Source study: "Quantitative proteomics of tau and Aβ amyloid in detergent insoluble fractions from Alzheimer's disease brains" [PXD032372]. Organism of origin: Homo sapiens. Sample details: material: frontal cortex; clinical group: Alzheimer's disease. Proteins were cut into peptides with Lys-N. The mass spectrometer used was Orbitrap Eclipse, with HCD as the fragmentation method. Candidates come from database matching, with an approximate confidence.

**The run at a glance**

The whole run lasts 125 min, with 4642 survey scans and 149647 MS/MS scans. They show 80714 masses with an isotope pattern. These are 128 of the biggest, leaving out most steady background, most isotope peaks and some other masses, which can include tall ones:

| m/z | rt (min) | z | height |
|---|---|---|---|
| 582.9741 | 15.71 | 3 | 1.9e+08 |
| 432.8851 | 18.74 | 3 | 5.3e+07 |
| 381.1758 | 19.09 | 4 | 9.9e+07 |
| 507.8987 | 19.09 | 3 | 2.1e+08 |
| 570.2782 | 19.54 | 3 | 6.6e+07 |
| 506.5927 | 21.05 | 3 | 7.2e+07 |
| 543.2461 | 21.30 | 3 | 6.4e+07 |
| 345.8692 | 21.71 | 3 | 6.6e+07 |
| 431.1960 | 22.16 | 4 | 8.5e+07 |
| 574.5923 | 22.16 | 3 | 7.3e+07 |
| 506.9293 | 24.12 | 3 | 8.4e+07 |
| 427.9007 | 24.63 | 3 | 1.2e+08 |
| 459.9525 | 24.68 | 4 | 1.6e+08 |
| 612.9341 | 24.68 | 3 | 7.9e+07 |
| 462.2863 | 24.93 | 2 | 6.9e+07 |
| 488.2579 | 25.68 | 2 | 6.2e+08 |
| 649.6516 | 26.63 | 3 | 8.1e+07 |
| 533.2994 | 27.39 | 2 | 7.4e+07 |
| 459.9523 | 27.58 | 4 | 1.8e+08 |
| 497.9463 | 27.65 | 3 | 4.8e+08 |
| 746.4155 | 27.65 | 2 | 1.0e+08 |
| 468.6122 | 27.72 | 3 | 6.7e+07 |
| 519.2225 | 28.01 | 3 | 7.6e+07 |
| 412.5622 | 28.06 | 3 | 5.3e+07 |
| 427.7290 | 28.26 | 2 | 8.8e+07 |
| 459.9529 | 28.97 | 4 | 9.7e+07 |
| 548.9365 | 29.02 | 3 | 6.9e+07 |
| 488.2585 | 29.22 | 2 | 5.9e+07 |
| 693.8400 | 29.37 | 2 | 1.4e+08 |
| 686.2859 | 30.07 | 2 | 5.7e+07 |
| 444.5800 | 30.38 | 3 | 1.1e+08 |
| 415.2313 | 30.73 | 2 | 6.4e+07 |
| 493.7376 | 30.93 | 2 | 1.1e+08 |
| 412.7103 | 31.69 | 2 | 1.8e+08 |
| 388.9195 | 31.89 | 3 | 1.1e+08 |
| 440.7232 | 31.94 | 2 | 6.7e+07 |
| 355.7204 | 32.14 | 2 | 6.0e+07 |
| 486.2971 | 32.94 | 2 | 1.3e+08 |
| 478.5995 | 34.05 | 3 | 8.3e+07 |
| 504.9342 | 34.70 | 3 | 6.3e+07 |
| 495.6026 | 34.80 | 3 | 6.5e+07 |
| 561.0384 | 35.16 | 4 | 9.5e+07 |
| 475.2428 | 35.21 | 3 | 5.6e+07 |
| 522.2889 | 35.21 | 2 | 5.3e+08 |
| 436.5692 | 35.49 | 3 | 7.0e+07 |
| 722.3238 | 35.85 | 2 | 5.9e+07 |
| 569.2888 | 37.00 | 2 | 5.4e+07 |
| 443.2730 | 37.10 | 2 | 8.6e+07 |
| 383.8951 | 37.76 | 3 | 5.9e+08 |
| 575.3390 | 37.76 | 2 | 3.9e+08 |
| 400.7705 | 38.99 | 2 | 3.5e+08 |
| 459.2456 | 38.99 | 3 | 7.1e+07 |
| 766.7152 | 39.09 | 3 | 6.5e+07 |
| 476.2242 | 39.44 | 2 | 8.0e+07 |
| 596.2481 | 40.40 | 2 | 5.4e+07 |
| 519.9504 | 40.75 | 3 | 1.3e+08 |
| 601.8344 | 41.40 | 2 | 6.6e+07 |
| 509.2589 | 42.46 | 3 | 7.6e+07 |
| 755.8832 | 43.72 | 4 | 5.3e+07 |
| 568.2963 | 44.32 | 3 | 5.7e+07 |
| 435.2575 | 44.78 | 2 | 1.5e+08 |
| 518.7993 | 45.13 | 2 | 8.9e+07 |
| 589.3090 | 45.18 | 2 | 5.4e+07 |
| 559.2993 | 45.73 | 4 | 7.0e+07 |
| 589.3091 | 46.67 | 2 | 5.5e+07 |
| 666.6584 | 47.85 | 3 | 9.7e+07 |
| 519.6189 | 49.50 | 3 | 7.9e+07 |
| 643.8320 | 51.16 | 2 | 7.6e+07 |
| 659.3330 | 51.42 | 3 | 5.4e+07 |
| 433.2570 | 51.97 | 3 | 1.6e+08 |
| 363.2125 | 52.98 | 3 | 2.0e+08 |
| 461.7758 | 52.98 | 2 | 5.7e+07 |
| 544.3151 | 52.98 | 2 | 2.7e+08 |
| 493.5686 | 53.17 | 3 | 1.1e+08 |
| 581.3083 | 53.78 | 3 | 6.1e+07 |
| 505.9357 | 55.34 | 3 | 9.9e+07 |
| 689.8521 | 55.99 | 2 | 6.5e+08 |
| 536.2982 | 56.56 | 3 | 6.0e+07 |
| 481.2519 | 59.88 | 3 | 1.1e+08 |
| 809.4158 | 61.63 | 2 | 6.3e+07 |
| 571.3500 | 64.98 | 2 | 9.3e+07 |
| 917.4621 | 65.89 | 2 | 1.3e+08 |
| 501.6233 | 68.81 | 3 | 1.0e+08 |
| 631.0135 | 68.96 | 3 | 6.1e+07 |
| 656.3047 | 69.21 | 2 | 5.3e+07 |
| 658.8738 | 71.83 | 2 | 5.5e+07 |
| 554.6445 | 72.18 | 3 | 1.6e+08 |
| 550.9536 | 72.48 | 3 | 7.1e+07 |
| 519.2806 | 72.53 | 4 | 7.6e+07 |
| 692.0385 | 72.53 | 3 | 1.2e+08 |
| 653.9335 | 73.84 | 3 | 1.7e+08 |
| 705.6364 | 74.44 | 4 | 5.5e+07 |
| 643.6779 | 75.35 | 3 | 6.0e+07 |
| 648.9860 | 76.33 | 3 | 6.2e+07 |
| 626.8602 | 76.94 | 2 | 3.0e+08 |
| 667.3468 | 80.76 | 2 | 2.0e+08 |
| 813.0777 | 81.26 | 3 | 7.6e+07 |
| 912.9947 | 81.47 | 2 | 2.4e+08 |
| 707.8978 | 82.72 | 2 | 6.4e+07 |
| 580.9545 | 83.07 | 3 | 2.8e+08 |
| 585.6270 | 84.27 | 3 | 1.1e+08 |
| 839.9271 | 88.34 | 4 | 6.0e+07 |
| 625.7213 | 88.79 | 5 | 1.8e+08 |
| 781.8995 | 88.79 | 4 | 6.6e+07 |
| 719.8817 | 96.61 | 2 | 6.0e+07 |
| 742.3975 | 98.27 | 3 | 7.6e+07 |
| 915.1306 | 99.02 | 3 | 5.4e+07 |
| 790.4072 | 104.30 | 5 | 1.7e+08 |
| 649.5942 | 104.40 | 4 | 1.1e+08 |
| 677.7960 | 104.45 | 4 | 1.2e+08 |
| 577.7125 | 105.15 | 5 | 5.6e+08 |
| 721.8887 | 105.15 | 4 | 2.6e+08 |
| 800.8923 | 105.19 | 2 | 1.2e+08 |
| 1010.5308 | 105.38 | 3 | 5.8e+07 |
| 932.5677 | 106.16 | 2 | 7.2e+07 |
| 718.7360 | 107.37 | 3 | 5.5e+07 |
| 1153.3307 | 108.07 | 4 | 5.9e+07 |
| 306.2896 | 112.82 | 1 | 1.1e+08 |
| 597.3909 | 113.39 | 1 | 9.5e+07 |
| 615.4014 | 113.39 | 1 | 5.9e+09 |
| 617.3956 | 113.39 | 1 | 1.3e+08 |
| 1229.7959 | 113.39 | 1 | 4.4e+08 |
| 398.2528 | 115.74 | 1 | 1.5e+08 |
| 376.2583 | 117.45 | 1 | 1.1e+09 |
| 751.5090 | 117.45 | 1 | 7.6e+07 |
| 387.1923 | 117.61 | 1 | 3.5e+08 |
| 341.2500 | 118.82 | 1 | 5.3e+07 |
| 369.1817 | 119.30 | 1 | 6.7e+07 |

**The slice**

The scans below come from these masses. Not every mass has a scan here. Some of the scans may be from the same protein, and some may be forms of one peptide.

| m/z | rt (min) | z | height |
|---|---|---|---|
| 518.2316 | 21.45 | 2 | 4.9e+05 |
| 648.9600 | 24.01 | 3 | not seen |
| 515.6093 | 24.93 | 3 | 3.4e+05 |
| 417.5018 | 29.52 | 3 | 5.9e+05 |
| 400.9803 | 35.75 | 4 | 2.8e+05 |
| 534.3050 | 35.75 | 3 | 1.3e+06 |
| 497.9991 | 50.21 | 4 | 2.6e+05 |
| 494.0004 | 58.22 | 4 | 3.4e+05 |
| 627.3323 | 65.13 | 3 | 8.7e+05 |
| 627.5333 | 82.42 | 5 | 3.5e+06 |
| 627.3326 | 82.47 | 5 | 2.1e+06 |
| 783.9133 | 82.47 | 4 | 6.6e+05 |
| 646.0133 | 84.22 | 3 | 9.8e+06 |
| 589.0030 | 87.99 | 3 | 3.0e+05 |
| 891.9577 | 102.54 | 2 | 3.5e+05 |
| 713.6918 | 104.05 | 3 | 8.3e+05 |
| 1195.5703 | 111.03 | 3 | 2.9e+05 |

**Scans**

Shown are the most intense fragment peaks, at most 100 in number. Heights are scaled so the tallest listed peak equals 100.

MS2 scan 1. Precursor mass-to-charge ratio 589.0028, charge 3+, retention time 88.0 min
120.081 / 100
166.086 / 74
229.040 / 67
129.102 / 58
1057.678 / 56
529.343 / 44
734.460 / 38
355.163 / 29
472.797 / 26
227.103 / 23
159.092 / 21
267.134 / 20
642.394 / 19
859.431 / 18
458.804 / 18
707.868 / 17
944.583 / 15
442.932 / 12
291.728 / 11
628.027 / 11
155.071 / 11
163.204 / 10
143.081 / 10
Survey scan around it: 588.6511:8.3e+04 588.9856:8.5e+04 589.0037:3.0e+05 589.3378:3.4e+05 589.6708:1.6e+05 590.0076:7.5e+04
Possible identities:
1) KLELLHPIIPEQSTF (90%)
Peak assignments: 120.08 immonium F, 166.09 y1, 227.10 internal PE, 267.13 y2, 355.16 internal PEQ, 472.80 b8++, 529.34 b9++, 642.39 b11++, 734.46 b6, 944.58 b8, 1057.68 b9

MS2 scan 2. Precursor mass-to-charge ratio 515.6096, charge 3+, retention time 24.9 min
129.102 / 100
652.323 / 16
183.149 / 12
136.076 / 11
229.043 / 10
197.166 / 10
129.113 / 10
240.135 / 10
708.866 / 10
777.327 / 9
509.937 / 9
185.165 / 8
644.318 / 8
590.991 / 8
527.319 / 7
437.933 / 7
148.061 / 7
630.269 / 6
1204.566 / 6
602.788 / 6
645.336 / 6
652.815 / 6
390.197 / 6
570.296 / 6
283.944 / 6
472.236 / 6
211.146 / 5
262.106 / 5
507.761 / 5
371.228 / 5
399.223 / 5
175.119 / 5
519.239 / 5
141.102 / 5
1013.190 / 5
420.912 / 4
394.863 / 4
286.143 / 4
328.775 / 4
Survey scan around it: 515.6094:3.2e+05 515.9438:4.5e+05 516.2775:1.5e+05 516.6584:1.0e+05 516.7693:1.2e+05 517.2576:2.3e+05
Possible identities:
1) KLVGEIKEEEKNE (99%)
Peak assignments: 148.06 y1, 262.11 y2, 371.23 internal EIK, 390.20 y3, 399.22 internal LVGE, 509.94 precursor-NH3+++, 519.24 y4, 527.32 b5, 602.79 y10++, 630.27 y5-H2O, 652.32 y11++, 708.87 y12++, 777.33 y6, 1204.57 y10

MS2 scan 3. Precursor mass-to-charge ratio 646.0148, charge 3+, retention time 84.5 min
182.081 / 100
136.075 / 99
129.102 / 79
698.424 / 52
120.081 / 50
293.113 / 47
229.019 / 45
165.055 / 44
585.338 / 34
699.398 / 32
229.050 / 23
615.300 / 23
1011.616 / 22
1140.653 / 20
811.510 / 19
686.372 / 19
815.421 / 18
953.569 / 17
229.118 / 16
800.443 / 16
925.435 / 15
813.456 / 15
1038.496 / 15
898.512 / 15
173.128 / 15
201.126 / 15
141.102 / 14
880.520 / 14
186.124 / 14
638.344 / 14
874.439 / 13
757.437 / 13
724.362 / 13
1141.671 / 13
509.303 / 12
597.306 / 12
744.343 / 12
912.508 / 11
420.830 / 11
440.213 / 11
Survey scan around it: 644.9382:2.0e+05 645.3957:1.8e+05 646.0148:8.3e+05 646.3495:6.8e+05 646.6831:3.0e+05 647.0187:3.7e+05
Possible identities:
1) KLQSQLLSLEKEVEEY (50%)
2) KLQSQLLSIEKEVEEY (50%)
Peak assignments under the best match: 136.08 immonium Y, 182.08 y1, 229.12 internal EV, 293.11 y2-H2O, 585.34 b5, 698.42 b6, 699.40 b12++, 811.51 b7, 813.46 b14++, 880.52 b8-H2O, 1011.62 b9, 1038.50 y8, 1140.65 b10

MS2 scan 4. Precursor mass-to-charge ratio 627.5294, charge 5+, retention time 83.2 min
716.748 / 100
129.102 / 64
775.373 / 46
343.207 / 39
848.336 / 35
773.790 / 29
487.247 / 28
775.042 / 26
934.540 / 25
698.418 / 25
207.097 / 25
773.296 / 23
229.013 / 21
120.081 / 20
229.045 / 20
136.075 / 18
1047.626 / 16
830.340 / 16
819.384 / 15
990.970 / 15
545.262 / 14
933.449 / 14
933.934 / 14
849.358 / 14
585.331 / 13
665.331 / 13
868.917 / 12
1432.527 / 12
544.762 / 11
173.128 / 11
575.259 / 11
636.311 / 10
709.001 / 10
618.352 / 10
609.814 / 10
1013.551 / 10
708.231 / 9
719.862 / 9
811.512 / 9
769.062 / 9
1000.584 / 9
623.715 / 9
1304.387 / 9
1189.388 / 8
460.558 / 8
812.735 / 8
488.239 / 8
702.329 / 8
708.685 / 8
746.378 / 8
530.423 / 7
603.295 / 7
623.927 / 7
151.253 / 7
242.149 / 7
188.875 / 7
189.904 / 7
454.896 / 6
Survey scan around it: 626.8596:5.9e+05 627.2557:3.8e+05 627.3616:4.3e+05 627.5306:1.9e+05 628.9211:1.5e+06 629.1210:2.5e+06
Possible identities:
1) KLQSQLLSIEKEVEEYKN(deam)FRPDDPAR (90%)
Peak assignments: 120.08 immonium F, 136.08 immonium Y, 343.21 y3, 460.56 y11+++, 487.25 y8++, 544.76 y9++, 545.26 y9++ M+1, 585.33 b5, 623.93 precursor-H2O^5, 665.33 y16+++, 698.42 b6, 775.04 y19+++, 775.37 y19+++ M+1, 811.51 b7, 812.74 y20+++, 819.38 y13++, 868.92 y14++, 933.45 y15++

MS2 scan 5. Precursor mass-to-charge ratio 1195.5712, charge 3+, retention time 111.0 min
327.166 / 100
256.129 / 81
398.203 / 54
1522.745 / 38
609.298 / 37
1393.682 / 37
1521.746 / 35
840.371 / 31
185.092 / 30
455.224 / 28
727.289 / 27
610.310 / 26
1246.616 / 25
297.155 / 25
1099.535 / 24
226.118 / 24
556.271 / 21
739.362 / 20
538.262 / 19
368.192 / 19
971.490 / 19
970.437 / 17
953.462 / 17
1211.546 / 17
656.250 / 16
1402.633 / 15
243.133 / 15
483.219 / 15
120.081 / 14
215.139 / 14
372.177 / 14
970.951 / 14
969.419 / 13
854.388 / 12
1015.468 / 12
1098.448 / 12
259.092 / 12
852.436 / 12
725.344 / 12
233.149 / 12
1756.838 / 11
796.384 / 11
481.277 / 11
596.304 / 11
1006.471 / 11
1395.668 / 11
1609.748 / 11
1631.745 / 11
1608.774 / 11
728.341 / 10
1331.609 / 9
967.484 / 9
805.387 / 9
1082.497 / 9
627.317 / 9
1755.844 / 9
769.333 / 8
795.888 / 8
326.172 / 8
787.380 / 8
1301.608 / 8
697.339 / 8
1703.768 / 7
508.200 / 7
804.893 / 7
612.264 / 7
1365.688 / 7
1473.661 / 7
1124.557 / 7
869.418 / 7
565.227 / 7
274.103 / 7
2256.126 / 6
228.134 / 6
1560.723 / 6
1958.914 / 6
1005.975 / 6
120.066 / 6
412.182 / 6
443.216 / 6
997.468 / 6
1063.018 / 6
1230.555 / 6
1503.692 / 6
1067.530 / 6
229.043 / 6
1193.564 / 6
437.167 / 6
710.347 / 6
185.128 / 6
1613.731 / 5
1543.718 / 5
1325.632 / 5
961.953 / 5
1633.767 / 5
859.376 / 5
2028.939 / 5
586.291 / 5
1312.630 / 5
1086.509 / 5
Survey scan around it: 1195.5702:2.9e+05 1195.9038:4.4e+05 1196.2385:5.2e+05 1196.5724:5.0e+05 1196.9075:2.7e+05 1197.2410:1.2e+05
Possible identities:
1) (ac)-AAAAAGTATSQRFFQSFSDALIDEDPQAALEELT (99%)
Peak assignments: 120.07 y1, 120.08 immonium F, 185.09 b2, 185.13 internal AL, 215.14 y2-H2O, 226.12 internal PQ, 228.13 a3, 233.15 y2, 243.13 internal LE, 256.13 b3, 259.09 internal EE, 274.10 internal SDA, 297.16 internal PQA, 327.17 b4, 368.19 internal PQAA, 372.18 internal LEE, 398.20 b5, 412.18 internal DPQA, 437.17 internal SFSD, 443.22 internal ALEE, 455.22 b6, 481.28 internal PQAAL, 538.26 b7-H2O, 556.27 b7, 609.30 b8-H2O, 697.34 b14++, 710.35 b9-H2O, 795.89 b16-H2O++, 796.38 b16-NH3++, 804.89 b16++, 869.42 b17-H2O++, 1005.98 b20-H2O++, 1006.47 b20-H2O++ M+1, 1246.62 b13, 1312.63 y23-H2O++, 1365.69 a14, 1393.68 b14, 1521.75 b15, 1522.75 b15 M+1, 1608.77 b16, 1755.84 b17, 1756.84 b17 M+1, 1958.91 y18-H2O, 2028.94 b20

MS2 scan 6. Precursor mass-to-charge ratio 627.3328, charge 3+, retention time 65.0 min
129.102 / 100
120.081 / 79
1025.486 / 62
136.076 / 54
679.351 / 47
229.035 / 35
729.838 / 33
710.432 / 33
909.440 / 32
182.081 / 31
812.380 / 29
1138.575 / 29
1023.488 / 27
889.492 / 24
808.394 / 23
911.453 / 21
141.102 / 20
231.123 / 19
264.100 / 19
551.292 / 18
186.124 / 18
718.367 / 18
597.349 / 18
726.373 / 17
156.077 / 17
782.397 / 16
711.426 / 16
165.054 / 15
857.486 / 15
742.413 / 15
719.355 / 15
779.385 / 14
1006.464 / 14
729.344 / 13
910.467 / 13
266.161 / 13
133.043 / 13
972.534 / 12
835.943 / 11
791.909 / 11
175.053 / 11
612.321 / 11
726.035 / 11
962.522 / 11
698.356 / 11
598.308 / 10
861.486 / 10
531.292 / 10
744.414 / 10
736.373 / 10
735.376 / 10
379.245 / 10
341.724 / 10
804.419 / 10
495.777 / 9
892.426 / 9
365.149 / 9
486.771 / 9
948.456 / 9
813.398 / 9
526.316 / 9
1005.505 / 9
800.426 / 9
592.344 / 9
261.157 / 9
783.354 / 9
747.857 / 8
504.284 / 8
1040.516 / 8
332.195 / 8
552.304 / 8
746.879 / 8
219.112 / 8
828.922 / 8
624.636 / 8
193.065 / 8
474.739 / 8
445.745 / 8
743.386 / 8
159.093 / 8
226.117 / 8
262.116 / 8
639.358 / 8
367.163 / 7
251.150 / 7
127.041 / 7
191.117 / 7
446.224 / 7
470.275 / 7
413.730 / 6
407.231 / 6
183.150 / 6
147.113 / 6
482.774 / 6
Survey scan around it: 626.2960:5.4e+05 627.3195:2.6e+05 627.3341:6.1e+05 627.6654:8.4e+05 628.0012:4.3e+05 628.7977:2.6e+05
Possible identities:
1) KHIFALFNTEQRNVY (99%)
Peak assignments: 120.08 immonium F, 136.08 immonium Y, 182.08 y1, 266.16 b2, 332.20 internal IFA, 379.25 b3, 446.22 y7-H2O++, 526.32 b4, 551.29 y4, 597.35 b5, 679.35 y5, 710.43 b6, 791.91 b13-NH3++, 800.43 b13++, 808.39 y6, 909.44 y7, 1006.46 y8-NH3, 1023.49 y8

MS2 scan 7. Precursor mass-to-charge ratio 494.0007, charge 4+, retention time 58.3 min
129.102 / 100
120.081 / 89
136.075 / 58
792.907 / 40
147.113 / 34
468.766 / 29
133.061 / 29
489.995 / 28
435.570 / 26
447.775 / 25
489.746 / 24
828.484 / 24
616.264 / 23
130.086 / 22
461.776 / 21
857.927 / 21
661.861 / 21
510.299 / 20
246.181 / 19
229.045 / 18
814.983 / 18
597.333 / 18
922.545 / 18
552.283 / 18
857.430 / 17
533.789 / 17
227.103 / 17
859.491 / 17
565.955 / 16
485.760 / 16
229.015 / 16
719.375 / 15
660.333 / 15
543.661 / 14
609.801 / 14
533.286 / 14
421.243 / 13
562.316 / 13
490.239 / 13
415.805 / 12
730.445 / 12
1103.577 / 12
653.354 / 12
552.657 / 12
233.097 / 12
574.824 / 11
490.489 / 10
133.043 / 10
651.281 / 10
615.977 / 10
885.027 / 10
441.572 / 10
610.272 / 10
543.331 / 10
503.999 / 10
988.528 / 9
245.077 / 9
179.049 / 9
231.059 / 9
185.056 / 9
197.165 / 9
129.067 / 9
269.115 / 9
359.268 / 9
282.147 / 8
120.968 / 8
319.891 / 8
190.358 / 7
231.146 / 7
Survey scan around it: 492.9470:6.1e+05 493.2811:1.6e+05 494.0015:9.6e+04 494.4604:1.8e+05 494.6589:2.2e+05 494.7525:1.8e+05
Possible identities:
1) KMEFDEKELRREISY (99%)
Peak assignments: 120.08 immonium F, 136.08 immonium Y, 269.12 y2, 441.57 y10+++, 468.77 y7++, 489.75 precursor-NH3++++, 490.00 precursor-NH3++++ M+1, 533.29 y8++, 533.79 y8++ M+1, 597.33 y9++, 651.28 b5, 653.35 y10-NH3++, 661.86 y10++, 719.38 y11++, 792.91 y12++, 857.43 y13++, 857.93 y13++ M+1

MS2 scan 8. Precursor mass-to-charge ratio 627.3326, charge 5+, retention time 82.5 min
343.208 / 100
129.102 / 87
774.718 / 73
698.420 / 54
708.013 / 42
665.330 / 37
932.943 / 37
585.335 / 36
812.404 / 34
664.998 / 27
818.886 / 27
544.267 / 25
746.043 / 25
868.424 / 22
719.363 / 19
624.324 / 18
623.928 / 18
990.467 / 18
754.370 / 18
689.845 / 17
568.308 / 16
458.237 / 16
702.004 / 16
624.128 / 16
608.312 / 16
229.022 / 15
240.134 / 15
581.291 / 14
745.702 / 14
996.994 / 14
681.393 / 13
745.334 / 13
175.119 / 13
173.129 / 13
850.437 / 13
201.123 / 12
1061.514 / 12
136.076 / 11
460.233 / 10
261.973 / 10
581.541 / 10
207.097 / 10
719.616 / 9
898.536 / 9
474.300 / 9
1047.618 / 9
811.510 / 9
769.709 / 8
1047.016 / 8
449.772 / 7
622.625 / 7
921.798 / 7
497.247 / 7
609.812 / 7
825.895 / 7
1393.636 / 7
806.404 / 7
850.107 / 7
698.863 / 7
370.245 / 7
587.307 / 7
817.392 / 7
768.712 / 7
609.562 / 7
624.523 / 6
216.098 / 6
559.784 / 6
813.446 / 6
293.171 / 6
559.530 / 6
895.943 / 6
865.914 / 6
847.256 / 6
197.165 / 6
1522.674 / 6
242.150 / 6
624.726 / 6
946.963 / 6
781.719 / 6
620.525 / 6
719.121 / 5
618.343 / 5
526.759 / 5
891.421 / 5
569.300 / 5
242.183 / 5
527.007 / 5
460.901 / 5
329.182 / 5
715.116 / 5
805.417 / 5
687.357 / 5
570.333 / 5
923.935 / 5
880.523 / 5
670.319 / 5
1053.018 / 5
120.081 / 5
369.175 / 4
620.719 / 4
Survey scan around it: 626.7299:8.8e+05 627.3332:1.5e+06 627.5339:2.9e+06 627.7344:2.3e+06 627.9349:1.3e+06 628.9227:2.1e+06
Against scan 4, the neutral mass is about 0.98 Da lighter. Shared peaks include that scan's b5, b6, b7 and y3. Moved by the same mass, divided by the ion's charge: that scan's y9++ to 544.27, y11+++ to 460.23, y13++ to 818.89, y14++ to 868.42, y15++ to 932.94.
Possible identities:
1) KLQSQLLSIEKEVEEYKNFRPDDPAR (99%)
Peak assignments: 120.08 immonium F, 136.08 immonium Y, 173.13 internal LS-CO, 175.12 y1, 201.12 internal LS, 216.10 internal QS, 242.15 internal LQ, 242.18 b2, 293.17 b5++, 329.18 internal LQS, 343.21 y3, 370.25 b3, 449.77 b8++, 458.24 y4, 460.23 y11+++, 544.27 y9++, 568.31 b5-NH3, 585.34 b5, 608.31 y10++, 623.93 precursor-NH3^5, 624.13 precursor-NH3^5 M+1, 624.32 precursor-NH3^5 M+2, 624.52 precursor-NH3^5 M+3, 665.00 y16+++, 665.33 y16+++ M+1, 670.32 y6, 681.39 b6-NH3, 689.85 y11++, 698.42 b6, 708.01 y17+++, 745.70 y18+++, 754.37 y12++, 774.72 y19+++, 811.51 b7, 812.40 y20+++, 818.89 y13++, 850.11 y21+++, 850.44 y21+++ M+1, 868.42 y14++, 880.52 b8-H2O, 898.54 b8, 921.80 y23+++, 923.94 y15-H2O++, 932.94 y15++, 996.99 y16++, 1061.51 y17++

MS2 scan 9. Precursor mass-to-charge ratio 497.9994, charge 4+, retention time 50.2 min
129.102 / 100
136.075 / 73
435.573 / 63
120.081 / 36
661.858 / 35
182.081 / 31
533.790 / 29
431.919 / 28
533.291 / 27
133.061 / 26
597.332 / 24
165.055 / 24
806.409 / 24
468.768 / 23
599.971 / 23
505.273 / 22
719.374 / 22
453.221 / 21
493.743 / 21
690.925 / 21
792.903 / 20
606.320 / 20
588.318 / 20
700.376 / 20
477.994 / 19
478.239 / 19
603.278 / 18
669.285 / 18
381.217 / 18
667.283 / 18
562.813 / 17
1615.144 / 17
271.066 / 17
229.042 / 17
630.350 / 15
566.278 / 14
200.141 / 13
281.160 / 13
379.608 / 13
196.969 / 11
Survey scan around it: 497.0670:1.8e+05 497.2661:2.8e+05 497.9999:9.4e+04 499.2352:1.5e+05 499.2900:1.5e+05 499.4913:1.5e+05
Compared with scan 7, the neutral mass is about 15.99 Da heavier. Shared peaks include scan 7's y7++, y8++, y9++, y10++, y11++ and y12++. Shifted by that mass: scan 7's b5 to 667.28.
Possible identities:
1) KM(ox)EFDEKELRREISY (99%)
Peak assignments: 120.08 immonium F, 136.08 immonium Y, 182.08 y1, 468.77 y7++, 493.74 precursor-NH3++++, 533.29 y8++, 533.79 y8++ M+1, 597.33 y9++, 603.28 b5-CH4SO, 661.86 y10++, 667.28 b5, 719.37 y11++, 792.90 y12++, 806.41 y6-NH3

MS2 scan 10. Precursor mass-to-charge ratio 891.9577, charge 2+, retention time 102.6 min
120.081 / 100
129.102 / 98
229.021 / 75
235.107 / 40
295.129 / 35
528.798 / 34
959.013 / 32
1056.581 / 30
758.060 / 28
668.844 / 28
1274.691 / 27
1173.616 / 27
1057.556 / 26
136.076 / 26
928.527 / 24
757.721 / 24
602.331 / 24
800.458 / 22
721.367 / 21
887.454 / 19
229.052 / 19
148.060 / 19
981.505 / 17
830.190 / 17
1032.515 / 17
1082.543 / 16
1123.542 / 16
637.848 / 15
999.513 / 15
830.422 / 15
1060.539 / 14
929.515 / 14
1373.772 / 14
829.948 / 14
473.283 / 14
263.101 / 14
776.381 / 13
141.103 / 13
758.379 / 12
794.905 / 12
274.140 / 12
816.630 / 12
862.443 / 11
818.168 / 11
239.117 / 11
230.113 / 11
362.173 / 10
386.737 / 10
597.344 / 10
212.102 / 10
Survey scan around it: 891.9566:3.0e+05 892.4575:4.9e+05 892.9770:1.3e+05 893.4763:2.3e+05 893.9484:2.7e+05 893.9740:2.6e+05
Possible identities:
1) KALLQM(ox)VQQFAVDFE (99%)
Peak assignments: 120.08 immonium F, 148.06 y1, 295.13 y2, 362.17 internal VDF, 528.80 b9++, 602.33 b10++, 637.85 b11++, 800.46 b7, 928.53 b8, 1056.58 b9, 1274.69 b11, 1373.77 b12

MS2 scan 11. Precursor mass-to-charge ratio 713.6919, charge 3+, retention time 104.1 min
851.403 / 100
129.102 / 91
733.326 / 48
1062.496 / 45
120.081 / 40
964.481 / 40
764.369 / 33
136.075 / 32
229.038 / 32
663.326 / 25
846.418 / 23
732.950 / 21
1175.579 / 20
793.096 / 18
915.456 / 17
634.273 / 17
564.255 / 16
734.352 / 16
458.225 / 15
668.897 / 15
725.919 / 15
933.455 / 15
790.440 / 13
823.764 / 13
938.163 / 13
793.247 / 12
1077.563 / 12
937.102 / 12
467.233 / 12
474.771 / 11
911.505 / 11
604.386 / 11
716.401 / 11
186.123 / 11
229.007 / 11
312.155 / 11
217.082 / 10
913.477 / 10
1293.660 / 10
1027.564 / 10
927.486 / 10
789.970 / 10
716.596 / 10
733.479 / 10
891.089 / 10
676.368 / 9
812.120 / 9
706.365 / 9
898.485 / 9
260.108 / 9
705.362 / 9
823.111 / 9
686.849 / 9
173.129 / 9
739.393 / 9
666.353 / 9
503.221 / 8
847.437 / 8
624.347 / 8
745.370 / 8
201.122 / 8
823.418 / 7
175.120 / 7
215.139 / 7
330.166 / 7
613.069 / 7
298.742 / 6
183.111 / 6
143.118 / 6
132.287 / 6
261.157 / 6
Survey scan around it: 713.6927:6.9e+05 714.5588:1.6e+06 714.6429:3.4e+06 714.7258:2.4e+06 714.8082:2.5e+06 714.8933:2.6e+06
Possible identities:
1) KC(cam)VDMVISELISTVRQC(cam)T (99%)
Peak assignments: 312.16 internal ISE-H2O, 330.17 internal ISE, 458.23 b8-H2O++, 467.23 b8++, 503.22 b4, 564.26 y4, 634.27 b5, 663.33 y5, 733.33 b6, 764.37 y6, 846.42 b7, 851.40 y7, 915.46 b8-H2O, 933.46 b8, 964.48 y8, 1062.50 b9, 1077.56 y9, 1175.58 b10, 1293.66 y11

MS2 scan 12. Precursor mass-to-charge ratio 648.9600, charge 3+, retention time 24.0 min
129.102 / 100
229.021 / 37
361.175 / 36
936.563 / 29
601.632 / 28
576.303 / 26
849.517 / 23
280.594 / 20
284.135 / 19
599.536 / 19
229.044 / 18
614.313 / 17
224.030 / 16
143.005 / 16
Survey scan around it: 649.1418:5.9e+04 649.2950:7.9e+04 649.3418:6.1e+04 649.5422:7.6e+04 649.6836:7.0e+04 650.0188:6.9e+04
Possible identities: unassigned

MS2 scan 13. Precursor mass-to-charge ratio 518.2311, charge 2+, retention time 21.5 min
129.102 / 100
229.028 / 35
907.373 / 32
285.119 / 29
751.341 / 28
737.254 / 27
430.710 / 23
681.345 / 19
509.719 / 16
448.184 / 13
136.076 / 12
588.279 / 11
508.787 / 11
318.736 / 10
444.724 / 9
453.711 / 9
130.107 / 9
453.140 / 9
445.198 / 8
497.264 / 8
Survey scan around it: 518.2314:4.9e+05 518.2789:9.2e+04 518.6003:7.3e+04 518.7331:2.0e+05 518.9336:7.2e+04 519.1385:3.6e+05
Possible identities:
1) KGIC(cam)EYHE (99%)
Peak assignments: 136.08 immonium Y, 285.12 y2, 448.18 y3, 453.14 internal C(cam)EY, 509.72 precursor-NH3++, 588.28 b5, 737.25 y5, 751.34 b6, 907.37 y7

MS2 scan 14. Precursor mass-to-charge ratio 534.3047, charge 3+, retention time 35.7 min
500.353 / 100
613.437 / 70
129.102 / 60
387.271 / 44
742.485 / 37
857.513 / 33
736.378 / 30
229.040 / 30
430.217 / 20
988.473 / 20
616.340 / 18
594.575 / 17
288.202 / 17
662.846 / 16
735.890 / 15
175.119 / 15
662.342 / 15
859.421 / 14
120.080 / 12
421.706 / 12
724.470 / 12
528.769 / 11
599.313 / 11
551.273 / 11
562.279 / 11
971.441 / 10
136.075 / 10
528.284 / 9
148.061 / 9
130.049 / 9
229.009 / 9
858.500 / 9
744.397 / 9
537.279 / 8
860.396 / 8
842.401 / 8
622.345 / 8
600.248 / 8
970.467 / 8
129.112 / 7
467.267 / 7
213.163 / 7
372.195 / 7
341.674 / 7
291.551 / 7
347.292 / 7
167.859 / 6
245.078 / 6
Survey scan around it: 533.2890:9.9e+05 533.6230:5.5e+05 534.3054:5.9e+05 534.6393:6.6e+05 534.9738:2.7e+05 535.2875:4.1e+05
Possible identities:
1) KKTSGNQDEILVIR (99%)
Peak assignments: 129.10 b2++, 129.11 immonium R, 175.12 y1, 245.08 internal DE, 288.20 y2, 387.27 y3, 421.71 b8-NH3++, 430.22 b8++, 500.35 y4, 551.27 b10++, 599.31 b6-NH3, 613.44 y5, 616.34 b6, 724.47 y6-H2O, 742.49 y6, 744.40 b7, 842.40 b8-NH3, 857.51 y7, 859.42 b8, 970.47 b9-H2O, 971.44 b9-NH3, 988.47 b9

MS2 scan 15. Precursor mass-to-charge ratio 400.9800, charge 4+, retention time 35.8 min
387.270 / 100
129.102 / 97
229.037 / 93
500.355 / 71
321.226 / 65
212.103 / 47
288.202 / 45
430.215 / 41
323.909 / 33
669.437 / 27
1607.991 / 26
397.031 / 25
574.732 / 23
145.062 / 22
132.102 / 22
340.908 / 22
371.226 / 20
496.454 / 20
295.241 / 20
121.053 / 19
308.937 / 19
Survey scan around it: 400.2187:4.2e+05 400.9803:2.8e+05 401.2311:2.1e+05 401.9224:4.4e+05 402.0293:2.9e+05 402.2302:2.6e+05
Same neutral mass as scan 14, in a different charge state and at about the same time. Shared peaks include scan 14's b2++, b8++, y2, y3 and y4.
Possible identities:
1) KKTSGNQDEILVIR (90%)
Peak assignments: 129.10 b2++, 145.06 internal SG, 288.20 y2, 387.27 y3, 430.22 b8++, 500.36 y4

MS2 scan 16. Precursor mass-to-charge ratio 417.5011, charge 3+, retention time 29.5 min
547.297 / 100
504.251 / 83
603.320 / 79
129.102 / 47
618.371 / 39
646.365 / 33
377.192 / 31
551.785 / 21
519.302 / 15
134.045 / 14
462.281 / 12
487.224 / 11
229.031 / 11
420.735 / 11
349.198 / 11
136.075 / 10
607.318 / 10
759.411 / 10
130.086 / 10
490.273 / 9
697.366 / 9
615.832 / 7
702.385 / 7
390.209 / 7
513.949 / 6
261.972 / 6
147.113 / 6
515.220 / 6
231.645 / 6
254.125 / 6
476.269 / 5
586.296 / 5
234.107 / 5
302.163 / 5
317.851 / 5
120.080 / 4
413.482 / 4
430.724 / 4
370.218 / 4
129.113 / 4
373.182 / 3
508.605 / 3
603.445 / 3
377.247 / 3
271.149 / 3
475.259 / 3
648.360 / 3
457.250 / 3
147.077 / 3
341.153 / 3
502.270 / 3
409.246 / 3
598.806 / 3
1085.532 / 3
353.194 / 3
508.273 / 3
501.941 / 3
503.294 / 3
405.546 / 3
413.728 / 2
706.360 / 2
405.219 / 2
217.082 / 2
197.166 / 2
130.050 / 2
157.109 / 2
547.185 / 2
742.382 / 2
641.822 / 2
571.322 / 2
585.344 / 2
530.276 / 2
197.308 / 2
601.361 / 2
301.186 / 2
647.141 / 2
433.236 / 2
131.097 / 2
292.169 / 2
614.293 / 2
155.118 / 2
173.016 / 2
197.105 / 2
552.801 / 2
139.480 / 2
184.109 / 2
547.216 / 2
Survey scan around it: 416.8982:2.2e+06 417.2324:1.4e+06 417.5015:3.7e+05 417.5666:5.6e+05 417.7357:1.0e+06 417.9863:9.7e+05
Possible identities: unidentified

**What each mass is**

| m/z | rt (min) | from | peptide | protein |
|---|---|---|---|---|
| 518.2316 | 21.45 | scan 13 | KGIC(cam)EYHE | SUGT1 |
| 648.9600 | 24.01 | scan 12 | not assigned | - |
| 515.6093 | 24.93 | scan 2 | KLVGEIKEEEKNE | SUGT1 |
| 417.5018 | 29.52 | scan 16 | not assigned | - |
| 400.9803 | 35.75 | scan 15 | KKTSGNQDEILVIR | DNM1 |
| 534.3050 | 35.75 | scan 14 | KKTSGNQDEILVIR | DNM1 |
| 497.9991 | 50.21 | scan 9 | KM(ox)EFDEKELRREISY | DNM1 |
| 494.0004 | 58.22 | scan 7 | KMEFDEKELRREISY | DNM1 |
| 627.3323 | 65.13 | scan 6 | KHIFALFNTEQRNVY | DNM1 (or a close relative) |
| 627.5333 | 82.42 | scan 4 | KLQSQLLSIEKEVEEYKN(deam)FRPDDPAR | DNM1 |
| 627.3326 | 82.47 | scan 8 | KLQSQLLSIEKEVEEYKNFRPDDPAR | DNM1 |
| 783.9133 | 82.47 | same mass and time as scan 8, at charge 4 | KLQSQLLSIEKEVEEYKNFRPDDPAR | DNM1 |
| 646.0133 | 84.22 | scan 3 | KLQSQLLSLEKEVEEY (I or L uncertain) | DNM1 (or a close relative) |
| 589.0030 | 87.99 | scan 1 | KLELLHPIIPEQSTF | SUGT1 |
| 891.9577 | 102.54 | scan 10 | KALLQM(ox)VQQFAVDFE | DNM1 (or a close relative) |
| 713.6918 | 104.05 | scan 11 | KC(cam)VDMVISELISTVRQC(cam)T | DNM1 |
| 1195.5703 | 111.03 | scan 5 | (ac)-AAAAAGTATSQRFFQSFSDALIDEDPQAALEELT | SUGT1 |

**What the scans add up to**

- Scans 1, 2, 5 and 13: 4 peptides of Protein SGT1 homolog (SUGT1, Q9Y2Z0). These scans cover residues 2-35, 85-92, 221-235 and 289-301 of its 365 residues.
- Scans 3, 4, 6, 7, 8, 9, 10, 11, 14 and 15: 7 peptides of Dynamin-1 (DNM1, Q05193). These scans cover residues 299-324, 327-341, 376-390, 426-443, 509-522 and 583-597 of its 864 residues. 3 of the peptides could also come from a close relative.